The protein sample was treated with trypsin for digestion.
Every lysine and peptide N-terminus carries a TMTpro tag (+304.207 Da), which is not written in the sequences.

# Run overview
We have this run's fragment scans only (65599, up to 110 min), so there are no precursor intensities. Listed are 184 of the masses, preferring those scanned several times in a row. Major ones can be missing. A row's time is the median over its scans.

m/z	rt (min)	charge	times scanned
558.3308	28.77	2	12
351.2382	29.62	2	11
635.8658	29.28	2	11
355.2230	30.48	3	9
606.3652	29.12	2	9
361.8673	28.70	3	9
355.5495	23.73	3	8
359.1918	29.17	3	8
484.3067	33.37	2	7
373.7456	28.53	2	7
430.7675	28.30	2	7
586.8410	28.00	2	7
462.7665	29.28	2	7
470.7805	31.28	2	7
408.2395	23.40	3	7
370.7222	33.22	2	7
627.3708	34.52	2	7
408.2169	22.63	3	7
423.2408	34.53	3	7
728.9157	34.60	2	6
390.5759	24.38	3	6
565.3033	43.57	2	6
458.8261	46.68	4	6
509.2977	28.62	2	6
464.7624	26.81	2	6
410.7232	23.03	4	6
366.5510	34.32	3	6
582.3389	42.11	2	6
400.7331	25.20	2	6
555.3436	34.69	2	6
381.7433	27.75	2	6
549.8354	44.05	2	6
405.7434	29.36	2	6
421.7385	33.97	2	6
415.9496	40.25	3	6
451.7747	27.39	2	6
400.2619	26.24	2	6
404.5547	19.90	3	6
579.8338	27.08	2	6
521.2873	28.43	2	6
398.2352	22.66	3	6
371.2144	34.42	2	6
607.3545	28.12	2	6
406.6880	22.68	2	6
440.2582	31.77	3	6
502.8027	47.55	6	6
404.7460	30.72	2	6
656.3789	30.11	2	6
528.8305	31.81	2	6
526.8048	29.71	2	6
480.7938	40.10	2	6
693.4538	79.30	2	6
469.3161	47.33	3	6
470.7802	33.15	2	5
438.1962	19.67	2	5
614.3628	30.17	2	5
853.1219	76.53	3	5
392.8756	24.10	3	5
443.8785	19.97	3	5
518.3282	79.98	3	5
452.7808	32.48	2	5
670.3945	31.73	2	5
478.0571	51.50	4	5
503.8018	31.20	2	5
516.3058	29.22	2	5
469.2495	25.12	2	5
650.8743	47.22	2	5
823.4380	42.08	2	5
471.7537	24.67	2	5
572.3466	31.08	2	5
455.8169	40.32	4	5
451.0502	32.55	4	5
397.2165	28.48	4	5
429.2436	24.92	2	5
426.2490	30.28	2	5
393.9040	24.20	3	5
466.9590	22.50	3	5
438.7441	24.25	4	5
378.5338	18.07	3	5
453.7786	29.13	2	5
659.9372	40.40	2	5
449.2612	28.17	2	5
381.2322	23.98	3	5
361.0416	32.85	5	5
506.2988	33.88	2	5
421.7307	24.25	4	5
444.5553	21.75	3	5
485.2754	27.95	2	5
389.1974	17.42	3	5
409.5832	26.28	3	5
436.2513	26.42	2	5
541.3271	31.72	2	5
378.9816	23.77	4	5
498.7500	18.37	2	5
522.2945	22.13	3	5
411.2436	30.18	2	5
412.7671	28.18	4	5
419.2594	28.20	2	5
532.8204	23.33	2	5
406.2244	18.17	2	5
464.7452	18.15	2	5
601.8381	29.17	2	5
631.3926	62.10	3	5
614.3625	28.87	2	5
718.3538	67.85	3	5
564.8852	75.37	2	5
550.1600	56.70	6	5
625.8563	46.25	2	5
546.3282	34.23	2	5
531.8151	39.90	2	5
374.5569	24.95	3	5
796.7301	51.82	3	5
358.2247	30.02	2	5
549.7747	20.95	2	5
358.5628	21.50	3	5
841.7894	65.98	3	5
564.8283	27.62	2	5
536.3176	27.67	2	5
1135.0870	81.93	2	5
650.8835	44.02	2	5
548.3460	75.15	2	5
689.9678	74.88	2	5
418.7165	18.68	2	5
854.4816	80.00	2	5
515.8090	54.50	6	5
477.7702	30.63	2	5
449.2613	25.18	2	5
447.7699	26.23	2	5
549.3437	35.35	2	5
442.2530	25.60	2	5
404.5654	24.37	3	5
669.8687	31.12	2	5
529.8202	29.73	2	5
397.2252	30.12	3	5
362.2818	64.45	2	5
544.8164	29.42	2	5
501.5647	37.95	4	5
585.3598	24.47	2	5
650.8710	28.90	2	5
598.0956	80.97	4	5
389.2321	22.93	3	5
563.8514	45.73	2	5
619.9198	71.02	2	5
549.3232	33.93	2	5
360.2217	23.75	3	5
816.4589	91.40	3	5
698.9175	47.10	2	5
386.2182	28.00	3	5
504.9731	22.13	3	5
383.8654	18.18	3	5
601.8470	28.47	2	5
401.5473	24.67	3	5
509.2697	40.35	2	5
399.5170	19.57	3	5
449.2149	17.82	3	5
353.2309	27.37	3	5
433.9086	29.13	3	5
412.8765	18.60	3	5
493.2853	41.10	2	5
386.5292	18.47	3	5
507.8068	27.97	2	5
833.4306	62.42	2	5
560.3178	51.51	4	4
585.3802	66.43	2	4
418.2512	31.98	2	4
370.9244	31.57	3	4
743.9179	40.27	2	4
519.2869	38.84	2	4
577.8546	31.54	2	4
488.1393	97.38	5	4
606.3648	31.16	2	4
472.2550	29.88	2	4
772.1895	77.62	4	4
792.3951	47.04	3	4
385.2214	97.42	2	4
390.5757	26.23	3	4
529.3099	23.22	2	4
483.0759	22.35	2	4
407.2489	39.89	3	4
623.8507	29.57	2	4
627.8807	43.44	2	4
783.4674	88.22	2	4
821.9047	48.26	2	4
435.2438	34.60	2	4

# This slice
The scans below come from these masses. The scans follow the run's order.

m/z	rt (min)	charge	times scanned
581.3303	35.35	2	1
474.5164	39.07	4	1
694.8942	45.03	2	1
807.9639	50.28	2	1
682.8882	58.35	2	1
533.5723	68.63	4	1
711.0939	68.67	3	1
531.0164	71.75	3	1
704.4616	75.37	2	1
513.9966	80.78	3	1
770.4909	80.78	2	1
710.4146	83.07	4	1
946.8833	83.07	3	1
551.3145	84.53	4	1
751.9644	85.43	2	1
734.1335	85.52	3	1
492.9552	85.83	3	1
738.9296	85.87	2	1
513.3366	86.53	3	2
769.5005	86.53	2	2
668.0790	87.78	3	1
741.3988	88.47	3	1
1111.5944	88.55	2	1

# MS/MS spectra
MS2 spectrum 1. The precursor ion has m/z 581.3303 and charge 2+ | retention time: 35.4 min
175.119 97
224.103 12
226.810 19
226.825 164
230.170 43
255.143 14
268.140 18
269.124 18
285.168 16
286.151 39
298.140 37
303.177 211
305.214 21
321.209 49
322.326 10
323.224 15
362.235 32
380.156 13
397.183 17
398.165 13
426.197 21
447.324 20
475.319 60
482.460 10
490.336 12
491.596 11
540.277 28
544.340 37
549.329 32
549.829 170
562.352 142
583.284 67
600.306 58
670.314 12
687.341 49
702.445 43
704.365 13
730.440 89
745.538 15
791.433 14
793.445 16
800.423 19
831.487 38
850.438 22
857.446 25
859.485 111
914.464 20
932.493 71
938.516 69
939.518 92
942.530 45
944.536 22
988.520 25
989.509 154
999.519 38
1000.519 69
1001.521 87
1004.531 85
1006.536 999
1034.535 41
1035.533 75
Fragment annotation: y1 +R = 175.12, y2 +Q = 303.18, y5 +PAE = 600.31, y6 +S = 687.34, y7 +L = 800.42, b1 +G = 362.24, b2 +L = 475.32, b3 +S = 562.35, b5 +PA = 730.44, b6 +E = 859.49, y2-H2O = 285.17, y2-NH3 = 286.15, y5-NH3 = 583.28, y6-NH3 = 670.31, b3-H2O = 544.34, a2 = 447.32, a5 = 702.45, a6 = 831.49, PAE internal = 298.14, PAEQ internal = 426.20, intact tag = 305.21
Top candidate: GLSPAEQR
Match confidence: firm, 99%

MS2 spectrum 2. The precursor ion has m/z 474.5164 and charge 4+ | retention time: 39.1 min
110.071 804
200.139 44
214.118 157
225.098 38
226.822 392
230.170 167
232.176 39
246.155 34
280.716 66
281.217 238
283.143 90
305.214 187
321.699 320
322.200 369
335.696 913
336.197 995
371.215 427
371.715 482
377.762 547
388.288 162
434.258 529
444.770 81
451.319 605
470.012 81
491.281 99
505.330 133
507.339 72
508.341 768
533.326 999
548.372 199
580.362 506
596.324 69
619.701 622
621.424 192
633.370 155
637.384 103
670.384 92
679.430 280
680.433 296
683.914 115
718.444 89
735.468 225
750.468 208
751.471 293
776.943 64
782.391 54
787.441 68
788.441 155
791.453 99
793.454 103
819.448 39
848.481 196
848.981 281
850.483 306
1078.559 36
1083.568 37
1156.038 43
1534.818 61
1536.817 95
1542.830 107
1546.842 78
Fragment annotation: none
Top candidate: no confident match

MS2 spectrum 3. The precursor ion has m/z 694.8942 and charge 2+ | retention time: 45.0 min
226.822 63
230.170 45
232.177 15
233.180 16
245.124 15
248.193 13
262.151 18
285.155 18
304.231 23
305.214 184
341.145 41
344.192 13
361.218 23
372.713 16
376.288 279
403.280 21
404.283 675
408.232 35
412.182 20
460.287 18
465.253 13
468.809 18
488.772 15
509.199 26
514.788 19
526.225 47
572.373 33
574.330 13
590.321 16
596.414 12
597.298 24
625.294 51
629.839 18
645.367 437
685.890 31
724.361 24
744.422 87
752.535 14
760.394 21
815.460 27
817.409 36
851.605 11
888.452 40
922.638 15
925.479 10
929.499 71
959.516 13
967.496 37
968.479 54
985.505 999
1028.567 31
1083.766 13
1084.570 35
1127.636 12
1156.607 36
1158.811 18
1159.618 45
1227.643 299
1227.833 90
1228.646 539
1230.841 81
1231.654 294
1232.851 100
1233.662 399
Fragment annotation: y2 +SR = 262.15, y3 +V = 361.22, y4 +V = 460.29, y5 +N = 574.33, y6 +A = 645.37, y7 +D = 760.39, y8 +G = 817.41, y9 +A = 888.45, y10 +P = 985.51, b1 +V = 404.28, b3 +PA = 572.37, b5 +GD = 744.42, b6 +A = 815.46, b7 +N = 929.50, b8 +V = 1028.57, b9 +V = 1127.64, y2-NH3 = 245.12, y3-NH3 = 344.19, y10-H2O = 967.50, y10-NH3 = 968.48, a1 = 376.29, prec-H2O++ = 685.89, ANV internal = 285.16, PAGD internal = 341.15, PAGDA internal = 412.18, PAGDAN internal = 526.23, intact tag = 305.21
Top candidate: VPAGDANVVSR
Match confidence: firm, 99%

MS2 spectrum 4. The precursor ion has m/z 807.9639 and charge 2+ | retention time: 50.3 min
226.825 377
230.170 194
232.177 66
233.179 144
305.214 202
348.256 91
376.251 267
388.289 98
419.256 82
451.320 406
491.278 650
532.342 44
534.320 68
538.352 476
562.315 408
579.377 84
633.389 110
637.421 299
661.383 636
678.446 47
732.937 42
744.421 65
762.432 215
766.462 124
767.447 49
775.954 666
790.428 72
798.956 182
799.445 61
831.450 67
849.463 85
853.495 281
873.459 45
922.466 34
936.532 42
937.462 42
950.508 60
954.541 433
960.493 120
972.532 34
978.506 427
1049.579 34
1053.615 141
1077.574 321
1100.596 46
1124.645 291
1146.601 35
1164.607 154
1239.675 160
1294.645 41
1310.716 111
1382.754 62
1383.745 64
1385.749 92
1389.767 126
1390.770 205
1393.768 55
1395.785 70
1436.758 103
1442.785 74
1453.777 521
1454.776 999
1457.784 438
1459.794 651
Fragment annotation: y1 +K = 451.32, y2 +S = 538.35, y3 +V = 637.42, y4 +E = 766.46, y5 +S = 853.50, y6 +T = 954.54, y7 +V = 1053.62, y8 +A = 1124.65, y9 +D = 1239.68, b1 +A = 376.25, b2 +D = 491.28, b3 +A = 562.32, b4 +V = 661.38, b5 +T = 762.43, b6 +S = 849.46, b7 +E = 978.51, b8 +V = 1077.57, b9 +S = 1164.61, y6-H2O = 936.53, b5-H2O = 744.42, b6-H2O = 831.45, b7-H2O = 960.49, b9-H2O = 1146.60, a1 = 348.26, a3 = 534.32, a4 = 633.39, a7 = 950.51, a8 = 1049.58, prec-H2O++ = 798.96, prec-NH3++ = 799.45, intact tag = 305.21
Top candidate: ADAVTSEVSK
Match confidence: firm, 99%

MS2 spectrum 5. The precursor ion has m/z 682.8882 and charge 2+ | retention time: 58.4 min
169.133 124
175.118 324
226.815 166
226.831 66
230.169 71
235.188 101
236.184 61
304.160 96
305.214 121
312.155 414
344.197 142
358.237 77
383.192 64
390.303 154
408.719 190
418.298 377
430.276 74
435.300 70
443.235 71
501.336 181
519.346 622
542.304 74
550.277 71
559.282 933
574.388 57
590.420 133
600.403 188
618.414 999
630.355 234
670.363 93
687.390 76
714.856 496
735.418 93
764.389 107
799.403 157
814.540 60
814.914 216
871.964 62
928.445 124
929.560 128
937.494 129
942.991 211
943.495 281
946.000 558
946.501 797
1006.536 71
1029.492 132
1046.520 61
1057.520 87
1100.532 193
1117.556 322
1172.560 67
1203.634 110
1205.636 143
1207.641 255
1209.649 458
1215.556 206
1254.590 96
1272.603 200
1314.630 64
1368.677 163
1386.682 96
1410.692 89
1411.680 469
Fragment annotation: y1 +R = 175.12, y4 +ALA = 430.28, y6 +AE = 630.36, b1 +L = 418.30, b2 +T = 519.35, b4 +TD = 735.42, b7 +AEA = 1006.54, b2-H2O = 501.34, a1 = 390.30, intact tag = 305.21
Top candidate: LTTDAEALAR
Match confidence: fair, 80%
Apparently also in the isolation window: ITVPVDATEEQVRER/3 at m/z 682.71, with y2 = 304.16, b3 = 618.41, y5 = 687.39, b6 = 929.56, y8 = 1046.52, y9 = 1117.56

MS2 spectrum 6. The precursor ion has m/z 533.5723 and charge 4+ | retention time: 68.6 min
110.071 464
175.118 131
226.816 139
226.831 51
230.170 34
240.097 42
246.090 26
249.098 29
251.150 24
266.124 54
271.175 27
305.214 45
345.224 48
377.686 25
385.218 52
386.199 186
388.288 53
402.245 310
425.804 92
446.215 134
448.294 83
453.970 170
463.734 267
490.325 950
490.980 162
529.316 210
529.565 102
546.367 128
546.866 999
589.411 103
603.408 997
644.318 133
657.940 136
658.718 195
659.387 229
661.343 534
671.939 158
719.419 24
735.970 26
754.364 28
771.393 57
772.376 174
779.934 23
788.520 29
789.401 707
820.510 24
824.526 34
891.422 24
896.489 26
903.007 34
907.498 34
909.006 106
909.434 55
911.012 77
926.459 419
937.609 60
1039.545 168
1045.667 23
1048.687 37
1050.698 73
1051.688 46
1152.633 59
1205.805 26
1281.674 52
Fragment annotation: y1 +R = 175.12, y3 +GL = 345.22, y4 +G = 402.25, y6 +QM = 661.34, y7 +Q = 789.40, y8 +H = 926.46, y8++ = 463.73, y9 +I = 1039.55, y10 +I = 1152.63, y11 +E = 1281.67, b2++ +LK = 425.80, b3++ +E = 490.33, b4++ +I = 546.87, b5 +I = 1205.81, b5++ = 603.41, b6++ +H = 671.94, b6+++ = 448.29, b7++ +Q = 735.97, b7+++ = 490.98, y2-NH3 = 271.18, y4-NH3 = 385.22, y6-NH3 = 644.32, y7-NH3 = 772.38, y8-NH3 = 909.43, prec-NH3++++ = 529.32, MGG internal = 246.09, IH internal = 251.15, HQ internal = 266.12, KEII internal = 788.52, imm(H) = 110.07, intact tag = 305.21, prec-NH3++++ M+1 = 529.57
Top candidate: LKEIIHQQMGGLR
Match confidence: firm, 99%

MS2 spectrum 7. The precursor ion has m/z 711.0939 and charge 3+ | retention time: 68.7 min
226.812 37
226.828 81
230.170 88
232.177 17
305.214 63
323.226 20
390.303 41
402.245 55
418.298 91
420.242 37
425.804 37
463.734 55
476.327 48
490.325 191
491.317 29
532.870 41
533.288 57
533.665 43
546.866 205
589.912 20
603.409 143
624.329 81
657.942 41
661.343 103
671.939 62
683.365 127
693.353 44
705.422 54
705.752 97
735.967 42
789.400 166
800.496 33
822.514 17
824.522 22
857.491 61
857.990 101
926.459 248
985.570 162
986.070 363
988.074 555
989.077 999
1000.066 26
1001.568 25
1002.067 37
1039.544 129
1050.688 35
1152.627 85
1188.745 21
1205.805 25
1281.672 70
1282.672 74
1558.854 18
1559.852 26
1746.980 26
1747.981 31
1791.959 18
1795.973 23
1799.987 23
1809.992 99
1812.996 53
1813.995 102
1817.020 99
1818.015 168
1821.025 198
The same neutral mass as scan 6, in a different charge state and at about the same time. Shared peaks include that scan's y4, y6, y7, y8, y8++, y9, y10 and y11.
Fragment annotation: y4 = 402.25, y5 +M = 533.29, y6 +Q = 661.34, y7 +Q = 789.40, y8 +H = 926.46, y8++ = 463.73, y9 +I = 1039.54, y10 +I = 1152.63, y11 +E = 1281.67, y12++ +K = 857.49, b1 +L = 418.30, b2++ +K = 425.80, b3++ +E = 490.33, b4++ +I = 546.87, b5 +I = 1205.81, b5++ = 603.41, b6++ +H = 671.94, b7++ +Q = 735.97, a1 = 390.30, prec-NH3+++ = 705.42, intact tag = 305.21, prec-NH3+++ M+1 = 705.75, y12++ M+1 = 857.99, y11 M+1 = 1282.67
Top candidate: LKEIIHQQMGGLR
Match confidence: firm, 99%

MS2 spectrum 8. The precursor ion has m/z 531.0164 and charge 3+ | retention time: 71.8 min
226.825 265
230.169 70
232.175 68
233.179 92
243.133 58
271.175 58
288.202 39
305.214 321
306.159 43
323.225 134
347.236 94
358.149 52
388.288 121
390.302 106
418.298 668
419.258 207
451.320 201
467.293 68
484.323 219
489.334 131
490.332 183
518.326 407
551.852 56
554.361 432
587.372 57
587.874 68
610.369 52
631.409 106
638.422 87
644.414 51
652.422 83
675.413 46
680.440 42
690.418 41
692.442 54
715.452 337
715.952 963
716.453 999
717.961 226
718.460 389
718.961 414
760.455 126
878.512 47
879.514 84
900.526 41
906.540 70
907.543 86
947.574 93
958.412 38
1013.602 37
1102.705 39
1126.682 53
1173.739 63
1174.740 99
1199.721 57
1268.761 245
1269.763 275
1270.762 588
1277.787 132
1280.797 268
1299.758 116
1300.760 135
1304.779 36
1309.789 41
Fragment annotation: y2 +LR = 288.20, y4 +PV = 484.32, y6 +WK = 1102.71, y6++ = 551.85, y7 +A = 1173.74, y7++ = 587.37, b1 +L = 418.30, b2 +A = 489.33, b3 +W = 675.41, b4++ +K = 554.36, b6++ +PV = 652.42, y2-NH3 = 271.18, y4-NH3 = 467.29, a1 = 390.30, intact tag = 305.21, y7++ M+1 = 587.87
Top candidate: LAWKPVLR
Match confidence: firm, 98%

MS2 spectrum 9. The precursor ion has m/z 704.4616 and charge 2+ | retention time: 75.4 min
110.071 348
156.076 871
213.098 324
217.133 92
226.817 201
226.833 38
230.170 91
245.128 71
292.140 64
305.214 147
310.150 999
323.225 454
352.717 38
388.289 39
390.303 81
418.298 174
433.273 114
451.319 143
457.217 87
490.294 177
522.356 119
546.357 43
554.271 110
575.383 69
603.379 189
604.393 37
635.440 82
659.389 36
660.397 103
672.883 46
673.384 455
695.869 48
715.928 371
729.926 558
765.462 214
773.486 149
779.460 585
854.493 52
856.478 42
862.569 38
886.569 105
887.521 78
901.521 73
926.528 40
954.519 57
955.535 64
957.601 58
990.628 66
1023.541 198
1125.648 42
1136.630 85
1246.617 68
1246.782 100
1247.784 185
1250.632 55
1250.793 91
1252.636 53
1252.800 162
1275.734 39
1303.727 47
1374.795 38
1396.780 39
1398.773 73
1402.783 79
Fragment annotation: y1 +K = 451.32, y2 +A = 522.36, y3 +L = 635.44, y5 +NL = 862.57, y6 +Q = 990.63, b1 +I = 418.30, b2 +Q = 546.36, b3 +N = 660.40, b4 +L = 773.49, b5 +L = 886.57, b6 +A = 957.60, a1 = 390.30, intact tag = 305.21
Top candidate: IQNLLAK
Match confidence: fair, 80%

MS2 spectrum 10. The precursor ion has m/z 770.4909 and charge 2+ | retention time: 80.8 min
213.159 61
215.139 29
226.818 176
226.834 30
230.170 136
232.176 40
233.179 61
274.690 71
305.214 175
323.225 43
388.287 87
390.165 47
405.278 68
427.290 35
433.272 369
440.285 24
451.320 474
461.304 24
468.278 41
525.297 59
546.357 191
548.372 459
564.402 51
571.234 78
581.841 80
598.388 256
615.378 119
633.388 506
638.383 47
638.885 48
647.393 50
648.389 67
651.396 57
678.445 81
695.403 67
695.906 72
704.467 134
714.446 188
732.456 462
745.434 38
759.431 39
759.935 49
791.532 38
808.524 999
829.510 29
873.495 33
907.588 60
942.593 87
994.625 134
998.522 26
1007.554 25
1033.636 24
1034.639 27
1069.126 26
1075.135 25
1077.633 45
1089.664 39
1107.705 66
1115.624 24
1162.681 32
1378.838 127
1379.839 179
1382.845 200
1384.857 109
Fragment annotation: y1 +K = 451.32, y2 +F = 598.39, y4 +PI = 808.52, y5 +V = 907.59, y6 +S = 994.63, y7 +I = 1107.71, b1 +Q = 433.27, b2 +I = 546.36, b3 +S = 633.39, b4 +V = 732.46, b5 +P = 829.51, b6 +I = 942.59, b7 +F = 1089.66, b3-H2O = 615.38, b4-H2O = 714.45, a1 = 405.28, intact tag = 305.21
Top candidate: QISVPIFK
Match confidence: firm, 99%

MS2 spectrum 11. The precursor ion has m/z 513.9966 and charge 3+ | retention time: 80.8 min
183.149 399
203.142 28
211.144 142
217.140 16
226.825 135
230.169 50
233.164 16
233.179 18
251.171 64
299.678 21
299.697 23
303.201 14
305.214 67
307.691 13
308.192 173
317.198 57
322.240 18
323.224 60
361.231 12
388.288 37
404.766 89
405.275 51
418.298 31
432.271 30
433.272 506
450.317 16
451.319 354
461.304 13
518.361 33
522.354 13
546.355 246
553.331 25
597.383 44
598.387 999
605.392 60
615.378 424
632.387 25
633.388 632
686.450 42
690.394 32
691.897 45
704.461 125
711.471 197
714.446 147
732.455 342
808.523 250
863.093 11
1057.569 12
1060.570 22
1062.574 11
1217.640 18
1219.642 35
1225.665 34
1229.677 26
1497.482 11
The same neutral mass as scan 10, in a different charge state and at about the same time. Recurring here: that scan's b1, b2, b3, b4, y1, y2 and y4.
Fragment annotation: y1 +K = 451.32, y2 +F = 598.39, y2++ = 299.70, y3 +I = 711.47, y4 +P = 808.52, y4++ = 404.77, y5+++ +V = 303.20, b1 +Q = 433.27, b2 +I = 546.36, b3 +S = 633.39, b4 +V = 732.46, b3-H2O = 615.38, b4-H2O = 714.45, a1 = 405.28, a2 = 518.36, a3 = 605.39, a4 = 704.46, PI-CO internal = 183.15, PI internal = 211.14, intact tag = 305.21
Top candidate: QISVPIFK
Match confidence: firm, 99%

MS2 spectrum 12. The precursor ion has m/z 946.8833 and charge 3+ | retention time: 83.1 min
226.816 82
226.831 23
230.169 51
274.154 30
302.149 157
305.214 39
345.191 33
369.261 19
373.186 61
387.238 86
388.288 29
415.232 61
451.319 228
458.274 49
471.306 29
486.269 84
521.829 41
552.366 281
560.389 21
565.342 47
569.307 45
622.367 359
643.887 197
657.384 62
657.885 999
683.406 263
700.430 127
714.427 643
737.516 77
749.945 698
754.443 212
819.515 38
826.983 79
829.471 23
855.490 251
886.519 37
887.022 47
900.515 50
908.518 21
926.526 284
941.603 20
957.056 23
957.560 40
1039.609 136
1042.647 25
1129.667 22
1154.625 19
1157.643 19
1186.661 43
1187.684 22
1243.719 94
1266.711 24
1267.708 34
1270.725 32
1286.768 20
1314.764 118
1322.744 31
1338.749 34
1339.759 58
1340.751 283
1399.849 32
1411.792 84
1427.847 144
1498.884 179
Fragment annotation: y1 +K = 451.32, y2 +T = 552.37, y3 +M = 683.41, y4 +A = 754.44, y5 +T = 855.49, y6 +A = 926.53, y7 +I = 1039.61, y10 +PGF = 1340.75, y11 +A = 1411.79, b1 +K = 737.52, b1++ = 369.26, b3 +GF = 941.60, b3++ = 471.31, b4 +T = 1042.65, b4++ = 521.83, b5++ +S = 565.34, b6 +N = 1243.72, b6++ = 622.37, b7 +A = 1314.76, b7++ = 657.89, b8 +I = 1427.85, b8++ = 714.43, b9 +A = 1498.88, b9++ = 749.95, b11++ +PG = 826.98, b12++ +F = 900.52, b13++ +I = 957.06, y6-H2O = 908.52, y10-H2O = 1322.74, a7 = 1286.77, a8 = 1399.85, PGF internal = 302.15, APGF internal = 373.19, PGFI internal = 415.23, PGFIA internal = 486.27, intact tag = 305.21, b13++ M+1 = 957.56
Top candidate: KGFTSNAIAPGFIATAMTK
Match confidence: firm, 99%

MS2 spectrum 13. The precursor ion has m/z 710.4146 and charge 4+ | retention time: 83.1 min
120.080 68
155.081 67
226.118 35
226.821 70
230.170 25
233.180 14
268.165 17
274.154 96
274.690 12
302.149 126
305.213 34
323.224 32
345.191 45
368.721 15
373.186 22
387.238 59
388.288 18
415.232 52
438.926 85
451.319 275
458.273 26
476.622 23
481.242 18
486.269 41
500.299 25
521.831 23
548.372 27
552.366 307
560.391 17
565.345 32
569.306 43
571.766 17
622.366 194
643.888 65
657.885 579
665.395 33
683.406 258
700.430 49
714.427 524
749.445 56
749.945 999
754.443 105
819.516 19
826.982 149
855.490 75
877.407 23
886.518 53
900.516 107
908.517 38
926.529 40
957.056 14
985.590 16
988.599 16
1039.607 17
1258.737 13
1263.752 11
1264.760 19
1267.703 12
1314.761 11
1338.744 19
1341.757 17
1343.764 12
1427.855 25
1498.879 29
Same neutral mass as scan 12, at another charge and at about the same time. Shared peaks include scan 12's b13++, y1, y2, y3, y4, y5, y6 and y7.
Fragment annotation: y1 +K = 451.32, y2 +T = 552.37, y3 +M = 683.41, y4 +A = 754.44, y5 +T = 855.49, y6 +A = 926.53, y7 +I = 1039.61, b4++ = 521.83, b5++ +S = 565.35, b6++ +N = 622.37, b7 +A = 1314.76, b7++ = 657.89, b8 +I = 1427.86, b8++ = 714.43, b9 +A = 1498.88, b9++ = 749.95, b11++ +PG = 826.98, b12++ +F = 900.52, b13++ +I = 957.06, y3-H2O = 665.40, y4-H2O++ = 368.72, y6-H2O = 908.52, PG internal = 155.08, APG internal = 226.12, PGF internal = 302.15, APGF internal = 373.19, PGFI internal = 415.23, PGFIA internal = 486.27, imm(F) = 120.08, intact tag = 305.21
Top candidate: KGFTSNAIAPGFIATAMTK
Match confidence: firm, 99%

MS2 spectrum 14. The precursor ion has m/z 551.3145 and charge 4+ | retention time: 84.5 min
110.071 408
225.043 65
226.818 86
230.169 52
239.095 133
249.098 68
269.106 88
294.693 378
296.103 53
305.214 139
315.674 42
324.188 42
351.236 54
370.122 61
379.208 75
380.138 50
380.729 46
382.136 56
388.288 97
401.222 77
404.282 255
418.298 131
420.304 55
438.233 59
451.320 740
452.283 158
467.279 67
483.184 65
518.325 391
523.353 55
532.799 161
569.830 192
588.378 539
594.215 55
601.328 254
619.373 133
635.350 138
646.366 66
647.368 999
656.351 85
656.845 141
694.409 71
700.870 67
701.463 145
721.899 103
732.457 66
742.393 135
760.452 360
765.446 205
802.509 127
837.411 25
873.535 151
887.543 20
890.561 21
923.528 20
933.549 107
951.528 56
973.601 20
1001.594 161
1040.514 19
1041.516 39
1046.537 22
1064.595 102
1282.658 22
Fragment annotation: y1 +K = 451.32, y2 +H = 588.38, y2++ = 294.69, y3 +L = 701.46, y3++ = 351.24, y4 +T = 802.51, y5 +M = 933.55, y5++ = 467.28, y6 +M = 1064.60, y6++ = 532.80, y7++ +H = 601.33, y7+++ = 401.22, y9++ +LQ = 721.90, b1 +V = 404.28, b2 +N = 518.33, b3 +E = 647.37, b4 +I = 760.45, b5 +L = 873.54, b6 +Q = 1001.59, b7++ +H = 569.83, b8++ +M = 635.35, b9++ +M = 700.87, y8-H2O++ = 656.35, y8-NH3++ = 656.85, b10-H2O++ = 742.39, a3 = 619.37, a4 = 732.46, a6 = 973.60, HM internal = 269.11, LQH internal = 379.21, imm(H) = 110.07, intact tag = 305.21
Top candidate: VNEILQHMMTLHK
Match confidence: firm, 99%
Apparently also in the isolation window: EFLAWLHK/3 at m/z 551.33, with b3 = 694.41, b4 = 765.45, y4 = 887.54, b5 = 951.53

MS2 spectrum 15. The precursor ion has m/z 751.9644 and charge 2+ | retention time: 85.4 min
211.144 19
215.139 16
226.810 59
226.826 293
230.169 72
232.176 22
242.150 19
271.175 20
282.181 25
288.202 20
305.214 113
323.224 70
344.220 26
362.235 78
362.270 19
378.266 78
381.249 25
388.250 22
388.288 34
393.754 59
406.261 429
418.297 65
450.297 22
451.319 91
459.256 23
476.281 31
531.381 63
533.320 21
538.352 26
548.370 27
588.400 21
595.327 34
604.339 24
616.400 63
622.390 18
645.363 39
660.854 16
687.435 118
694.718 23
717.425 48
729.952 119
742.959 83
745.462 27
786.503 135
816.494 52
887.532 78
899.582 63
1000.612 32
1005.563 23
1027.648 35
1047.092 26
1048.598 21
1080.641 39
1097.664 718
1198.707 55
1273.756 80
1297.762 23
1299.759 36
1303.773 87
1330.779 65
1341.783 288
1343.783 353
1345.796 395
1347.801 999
Fragment annotation: y2 +LR = 288.20, y4 +ST = 476.28, y5 +Q = 604.34, y6 +L = 717.43, y7 +V = 816.49, y8 +A = 887.53, y9 +L = 1000.61, y10 +P = 1097.66, b1 +T = 406.26, b3 +PL = 616.40, b4 +A = 687.44, b5 +V = 786.50, b6 +L = 899.58, b7 +Q = 1027.65, y2-NH3 = 271.18, y4-NH3 = 459.26, y10-NH3 = 1080.64, b9-NH3 = 1198.71, a1 = 378.27, a3 = 588.40, prec-H2O++ = 742.96, PLA internal = 282.18, PLAV internal = 381.25, PLAVLQ internal = 622.39, intact tag = 305.21
Top candidate: TPLAVLQSTLR
Match confidence: firm, 99%

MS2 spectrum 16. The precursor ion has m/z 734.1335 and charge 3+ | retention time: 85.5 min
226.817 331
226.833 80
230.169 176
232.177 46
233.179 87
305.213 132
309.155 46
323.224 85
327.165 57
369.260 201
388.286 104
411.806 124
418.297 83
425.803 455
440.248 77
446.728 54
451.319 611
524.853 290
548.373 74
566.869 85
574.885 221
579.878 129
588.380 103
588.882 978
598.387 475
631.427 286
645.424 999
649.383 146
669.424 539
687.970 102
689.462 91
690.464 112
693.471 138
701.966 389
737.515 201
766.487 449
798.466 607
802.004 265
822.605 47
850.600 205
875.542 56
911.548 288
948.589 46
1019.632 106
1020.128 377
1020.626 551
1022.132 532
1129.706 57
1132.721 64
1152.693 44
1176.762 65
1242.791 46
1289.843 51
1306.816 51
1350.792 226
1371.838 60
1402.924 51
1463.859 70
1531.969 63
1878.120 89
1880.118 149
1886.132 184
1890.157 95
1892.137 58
Fragment annotation: y1 +K = 451.32, y2 +F = 598.39, y3 +A = 669.42, y4 +E = 798.47, y5 +I = 911.55, y7 +QL = 1152.69, y9 +PT = 1350.79, b1 +K = 737.52, b1++ = 369.26, b2 +L = 850.60, b2++ = 425.80, b4++ +PT = 524.85, b5 +Q = 1176.76, b5++ = 588.88, b6 +L = 1289.84, b6++ = 645.42, b7 +I = 1402.92, b7++ = 701.97, b8 +E = 1531.97, b8++ = 766.49, b9++ +A = 802.00, b10++ +F = 875.54, b5-H2O++ = 579.88, a2 = 822.61, PTQ-H2O internal = 309.16, PTQ internal = 327.17, LPTQ internal = 440.25, intact tag = 305.21
Top candidate: KLPTQLIEAFK
Match confidence: firm, 99%

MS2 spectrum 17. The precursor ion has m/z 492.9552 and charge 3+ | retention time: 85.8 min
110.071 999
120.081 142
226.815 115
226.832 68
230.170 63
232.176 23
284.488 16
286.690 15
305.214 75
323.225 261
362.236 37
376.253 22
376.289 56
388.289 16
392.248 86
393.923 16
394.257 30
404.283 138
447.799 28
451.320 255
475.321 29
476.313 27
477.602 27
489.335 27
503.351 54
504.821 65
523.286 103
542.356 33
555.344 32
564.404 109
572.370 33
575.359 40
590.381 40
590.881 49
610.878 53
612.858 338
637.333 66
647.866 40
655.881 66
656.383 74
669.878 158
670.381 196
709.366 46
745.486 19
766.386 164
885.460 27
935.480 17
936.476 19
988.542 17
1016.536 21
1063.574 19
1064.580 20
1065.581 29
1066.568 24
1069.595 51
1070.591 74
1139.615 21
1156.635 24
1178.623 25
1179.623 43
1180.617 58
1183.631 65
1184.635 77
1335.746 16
Fragment annotation: y1 +K = 451.32, y2 +L = 564.40, b1 +S = 392.25, b2 +M = 523.29, b3 +W = 709.37, b4 +G = 766.39, imm(F) = 120.08, intact tag = 305.21
Top candidate: SMWGFLK
Match confidence: firm, 98%

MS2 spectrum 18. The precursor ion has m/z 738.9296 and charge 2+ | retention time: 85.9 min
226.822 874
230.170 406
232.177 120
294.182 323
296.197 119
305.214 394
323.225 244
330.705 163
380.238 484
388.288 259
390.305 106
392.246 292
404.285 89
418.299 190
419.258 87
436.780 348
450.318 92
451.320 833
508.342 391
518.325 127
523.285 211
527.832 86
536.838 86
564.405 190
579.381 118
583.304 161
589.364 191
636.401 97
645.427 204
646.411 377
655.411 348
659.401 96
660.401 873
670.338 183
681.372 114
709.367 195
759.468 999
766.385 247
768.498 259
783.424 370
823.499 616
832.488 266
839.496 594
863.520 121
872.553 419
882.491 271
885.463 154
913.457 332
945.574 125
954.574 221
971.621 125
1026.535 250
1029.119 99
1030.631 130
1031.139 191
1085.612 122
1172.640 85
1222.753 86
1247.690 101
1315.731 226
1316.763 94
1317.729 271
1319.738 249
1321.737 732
The same neutral mass as scan 17, in a different charge state and at about the same time. The peaks in common include scan 17's b1, b2, b3, b4, y1 and y2.
Fragment annotation: y1 +K = 451.32, y2 +L = 564.41, y4 +GF = 768.50, y5 +W = 954.57, y6 +M = 1085.61, b1 +S = 392.25, b2 +M = 523.29, b3 +W = 709.37, b4 +G = 766.39, b5 +F = 913.46, b6 +L = 1026.54, a3 = 681.37, a5 = 885.46, intact tag = 305.21
Top candidate: SMWGFLK
Match confidence: firm, 99%
Apparently also in the isolation window: ILDWIKPYQK/3 at m/z 739.46, with y2 = 579.38, b3 = 646.41, b4 = 832.49, y4 = 839.50, b5 = 945.57

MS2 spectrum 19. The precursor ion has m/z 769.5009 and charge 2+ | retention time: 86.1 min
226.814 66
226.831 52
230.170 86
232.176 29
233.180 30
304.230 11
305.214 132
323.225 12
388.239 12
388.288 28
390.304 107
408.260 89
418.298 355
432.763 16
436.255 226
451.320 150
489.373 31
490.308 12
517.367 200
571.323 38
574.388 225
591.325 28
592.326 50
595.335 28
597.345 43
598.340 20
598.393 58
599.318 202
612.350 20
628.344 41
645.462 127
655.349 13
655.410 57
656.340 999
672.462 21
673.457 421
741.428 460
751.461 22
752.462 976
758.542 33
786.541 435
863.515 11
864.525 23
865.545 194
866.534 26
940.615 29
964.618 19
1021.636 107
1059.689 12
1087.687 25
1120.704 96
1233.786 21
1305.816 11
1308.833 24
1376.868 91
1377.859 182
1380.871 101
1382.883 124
Fragment annotation: y1 +K = 451.32, y2 +F = 598.39, y3 +G = 655.41, y4 +P = 752.46, y5 +L = 865.55, y6 +V = 964.62, y7 +G = 1021.64, y8 +V = 1120.70, b1 +L = 418.30, b2 +V = 517.37, b3 +G = 574.39, b4 +V = 673.46, b5 +L = 786.54, b7 +PG = 940.62, b8 +F = 1087.69, a1 = 390.30, a2 = 489.37, a4 = 645.46, a5 = 758.54, a8 = 1059.69, intact tag = 305.21
Top candidate: LVGVLPGFK
Match confidence: firm, 99%

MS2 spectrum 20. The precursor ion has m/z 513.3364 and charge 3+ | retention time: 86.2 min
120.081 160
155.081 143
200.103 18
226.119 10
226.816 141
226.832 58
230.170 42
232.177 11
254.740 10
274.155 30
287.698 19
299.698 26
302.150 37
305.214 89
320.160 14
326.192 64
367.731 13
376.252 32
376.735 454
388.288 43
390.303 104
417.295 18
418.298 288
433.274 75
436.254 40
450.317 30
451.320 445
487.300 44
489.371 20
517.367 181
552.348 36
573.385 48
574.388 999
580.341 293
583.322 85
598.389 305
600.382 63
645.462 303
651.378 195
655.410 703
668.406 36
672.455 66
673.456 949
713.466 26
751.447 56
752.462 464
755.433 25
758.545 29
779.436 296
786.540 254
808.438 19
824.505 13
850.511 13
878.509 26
Same neutral mass as scan 19, at another charge and at about the same time. Shared peaks include scan 19's b2, b3, b4, b5, y1, y2, y3 and y4.
Fragment annotation: y1 +K = 451.32, y2 +F = 598.39, y2++ = 299.70, y3 +G = 655.41, y4 +P = 752.46, y4++ = 376.74, y5++ +L = 433.27, b1 +L = 418.30, b2 +V = 517.37, b3 +G = 574.39, b4 +V = 673.46, b5 +L = 786.54, y8-NH3++ = 552.35, a1 = 390.30, a2 = 489.37, a4 = 645.46, a5 = 758.55, PG internal = 155.08, PGF internal = 302.15, imm(F) = 120.08, intact tag = 305.21
Top candidate: LVGVLPGFK
Match confidence: firm, 99%

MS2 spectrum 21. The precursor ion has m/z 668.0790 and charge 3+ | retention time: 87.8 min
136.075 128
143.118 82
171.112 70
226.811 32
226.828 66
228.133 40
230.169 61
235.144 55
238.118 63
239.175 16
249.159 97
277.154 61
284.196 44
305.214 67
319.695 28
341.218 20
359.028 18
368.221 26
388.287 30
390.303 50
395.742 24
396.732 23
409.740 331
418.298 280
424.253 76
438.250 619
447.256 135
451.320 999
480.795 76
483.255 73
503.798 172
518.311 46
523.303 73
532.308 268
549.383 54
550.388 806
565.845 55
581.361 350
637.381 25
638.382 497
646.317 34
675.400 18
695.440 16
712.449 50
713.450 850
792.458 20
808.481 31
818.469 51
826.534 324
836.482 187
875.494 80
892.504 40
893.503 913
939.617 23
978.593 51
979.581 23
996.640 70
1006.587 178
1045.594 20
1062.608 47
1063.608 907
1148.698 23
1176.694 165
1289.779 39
Fragment annotation: y1 +K = 451.32, y2 +V = 550.39, y3 +Y = 713.45, y4 +L = 826.53, y5 +I = 939.62, y6 +G = 996.64, b1 +L = 418.30, b2 +Y = 581.36, b3 +G = 638.38, b5 +PT = 836.48, b6 +G = 893.50, b7 +I = 1006.59, b8 +G = 1063.61, b9 +I = 1176.69, b10 +L = 1289.78, y3-H2O = 695.44, b5-H2O = 818.47, b6-H2O = 875.49, b8-H2O = 1045.59, a1 = 390.30, a7 = 978.59, a9 = 1148.70, GI-CO internal = 143.12, GI internal = 171.11, GIG internal = 228.13, LY-CO internal = 249.16, LY internal = 277.15, IGI internal = 284.20, GIGI internal = 341.22, imm(Y) = 136.08, intact tag = 305.21
Top candidate: LYGPTGIGILYVK
Match confidence: firm, 99%

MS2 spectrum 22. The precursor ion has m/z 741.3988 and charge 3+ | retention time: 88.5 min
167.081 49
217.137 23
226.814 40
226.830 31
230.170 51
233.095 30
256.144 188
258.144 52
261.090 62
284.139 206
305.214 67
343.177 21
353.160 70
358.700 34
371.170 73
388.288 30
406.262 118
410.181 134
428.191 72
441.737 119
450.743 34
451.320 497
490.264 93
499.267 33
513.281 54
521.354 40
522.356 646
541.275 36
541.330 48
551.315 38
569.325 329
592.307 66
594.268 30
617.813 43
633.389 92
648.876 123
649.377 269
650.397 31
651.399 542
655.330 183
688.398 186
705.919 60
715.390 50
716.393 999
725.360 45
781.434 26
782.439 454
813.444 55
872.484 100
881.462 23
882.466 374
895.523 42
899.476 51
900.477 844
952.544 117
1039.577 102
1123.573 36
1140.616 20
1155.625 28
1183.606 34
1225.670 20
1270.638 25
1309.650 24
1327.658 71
Fragment annotation: y1 +K = 451.32, y2 +A = 522.36, y3 +E = 651.40, y4 +M = 782.44, y5 +L = 895.52, y6 +G = 952.54, y7 +S = 1039.58, b1 +T = 406.26, b2 +Y = 569.33, b3 +F = 716.39, b4 +P = 813.44, b5 +S = 900.48, b7 +PW = 1183.61, b8 +S = 1270.64, b9 +G = 1327.66, y3-H2O = 633.39, b2-H2O = 551.32, b5-H2O = 882.47, b9-H2O = 1309.65, a2 = 541.33, a3 = 688.40, a5 = 872.48, ME-CO internal = 233.10, PW-CO internal = 256.14, SGL internal = 258.14, ME internal = 261.09, PW internal = 284.14, SPW-H2O internal = 353.16, SPW internal = 371.17, PWSG internal = 428.19, PWSGL internal = 541.28, intact tag = 305.21
Top candidate: TYFPSPWSGLMEAK
Match confidence: firm, 99%

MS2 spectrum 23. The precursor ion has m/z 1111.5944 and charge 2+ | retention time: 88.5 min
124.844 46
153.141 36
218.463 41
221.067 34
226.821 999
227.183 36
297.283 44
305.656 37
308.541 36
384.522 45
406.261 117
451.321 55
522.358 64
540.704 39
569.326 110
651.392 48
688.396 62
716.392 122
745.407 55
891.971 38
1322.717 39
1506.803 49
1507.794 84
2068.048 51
Same neutral mass as scan 22, in a different charge state and at about the same time. Recurring here: that scan's b1, b2, b3, y1, y2 and y3.
Fragment annotation: y1 +K = 451.32, y2 +A = 522.36, y3 +E = 651.39, y9 = 1322.72, y11 +PS = 1506.80, b1 +T = 406.26, b2 +Y = 569.33, b3 +F = 716.39, a3 = 688.40, y11 M+1 = 1507.79
Top candidate: TYFPSPWSGLMEAK
Match confidence: firm, 99%

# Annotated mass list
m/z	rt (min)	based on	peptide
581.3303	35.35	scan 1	GLSPAEQR
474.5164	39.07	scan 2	unassigned
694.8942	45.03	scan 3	VPAGDANVVSR
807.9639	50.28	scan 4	ADAVTSEVSK
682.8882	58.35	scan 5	LTTDAEALAR (uncertain)
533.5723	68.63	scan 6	LKEIIHQQMGGLR
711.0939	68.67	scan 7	LKEIIHQQMGGLR
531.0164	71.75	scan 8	LAWKPVLR
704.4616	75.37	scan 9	IQNLLAK (uncertain)
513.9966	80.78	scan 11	QISVPIFK
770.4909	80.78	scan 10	QISVPIFK
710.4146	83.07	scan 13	KGFTSNAIAPGFIATAMTK
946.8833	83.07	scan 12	KGFTSNAIAPGFIATAMTK
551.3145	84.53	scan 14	VNEILQHMMTLHK
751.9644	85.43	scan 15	TPLAVLQSTLR
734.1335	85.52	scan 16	KLPTQLIEAFK
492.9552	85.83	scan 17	SMWGFLK
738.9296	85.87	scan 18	SMWGFLK
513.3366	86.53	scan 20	LVGVLPGFK
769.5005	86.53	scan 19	LVGVLPGFK
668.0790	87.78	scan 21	LYGPTGIGILYVK
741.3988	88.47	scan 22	TYFPSPWSGLMEAK
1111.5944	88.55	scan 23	TYFPSPWSGLMEAK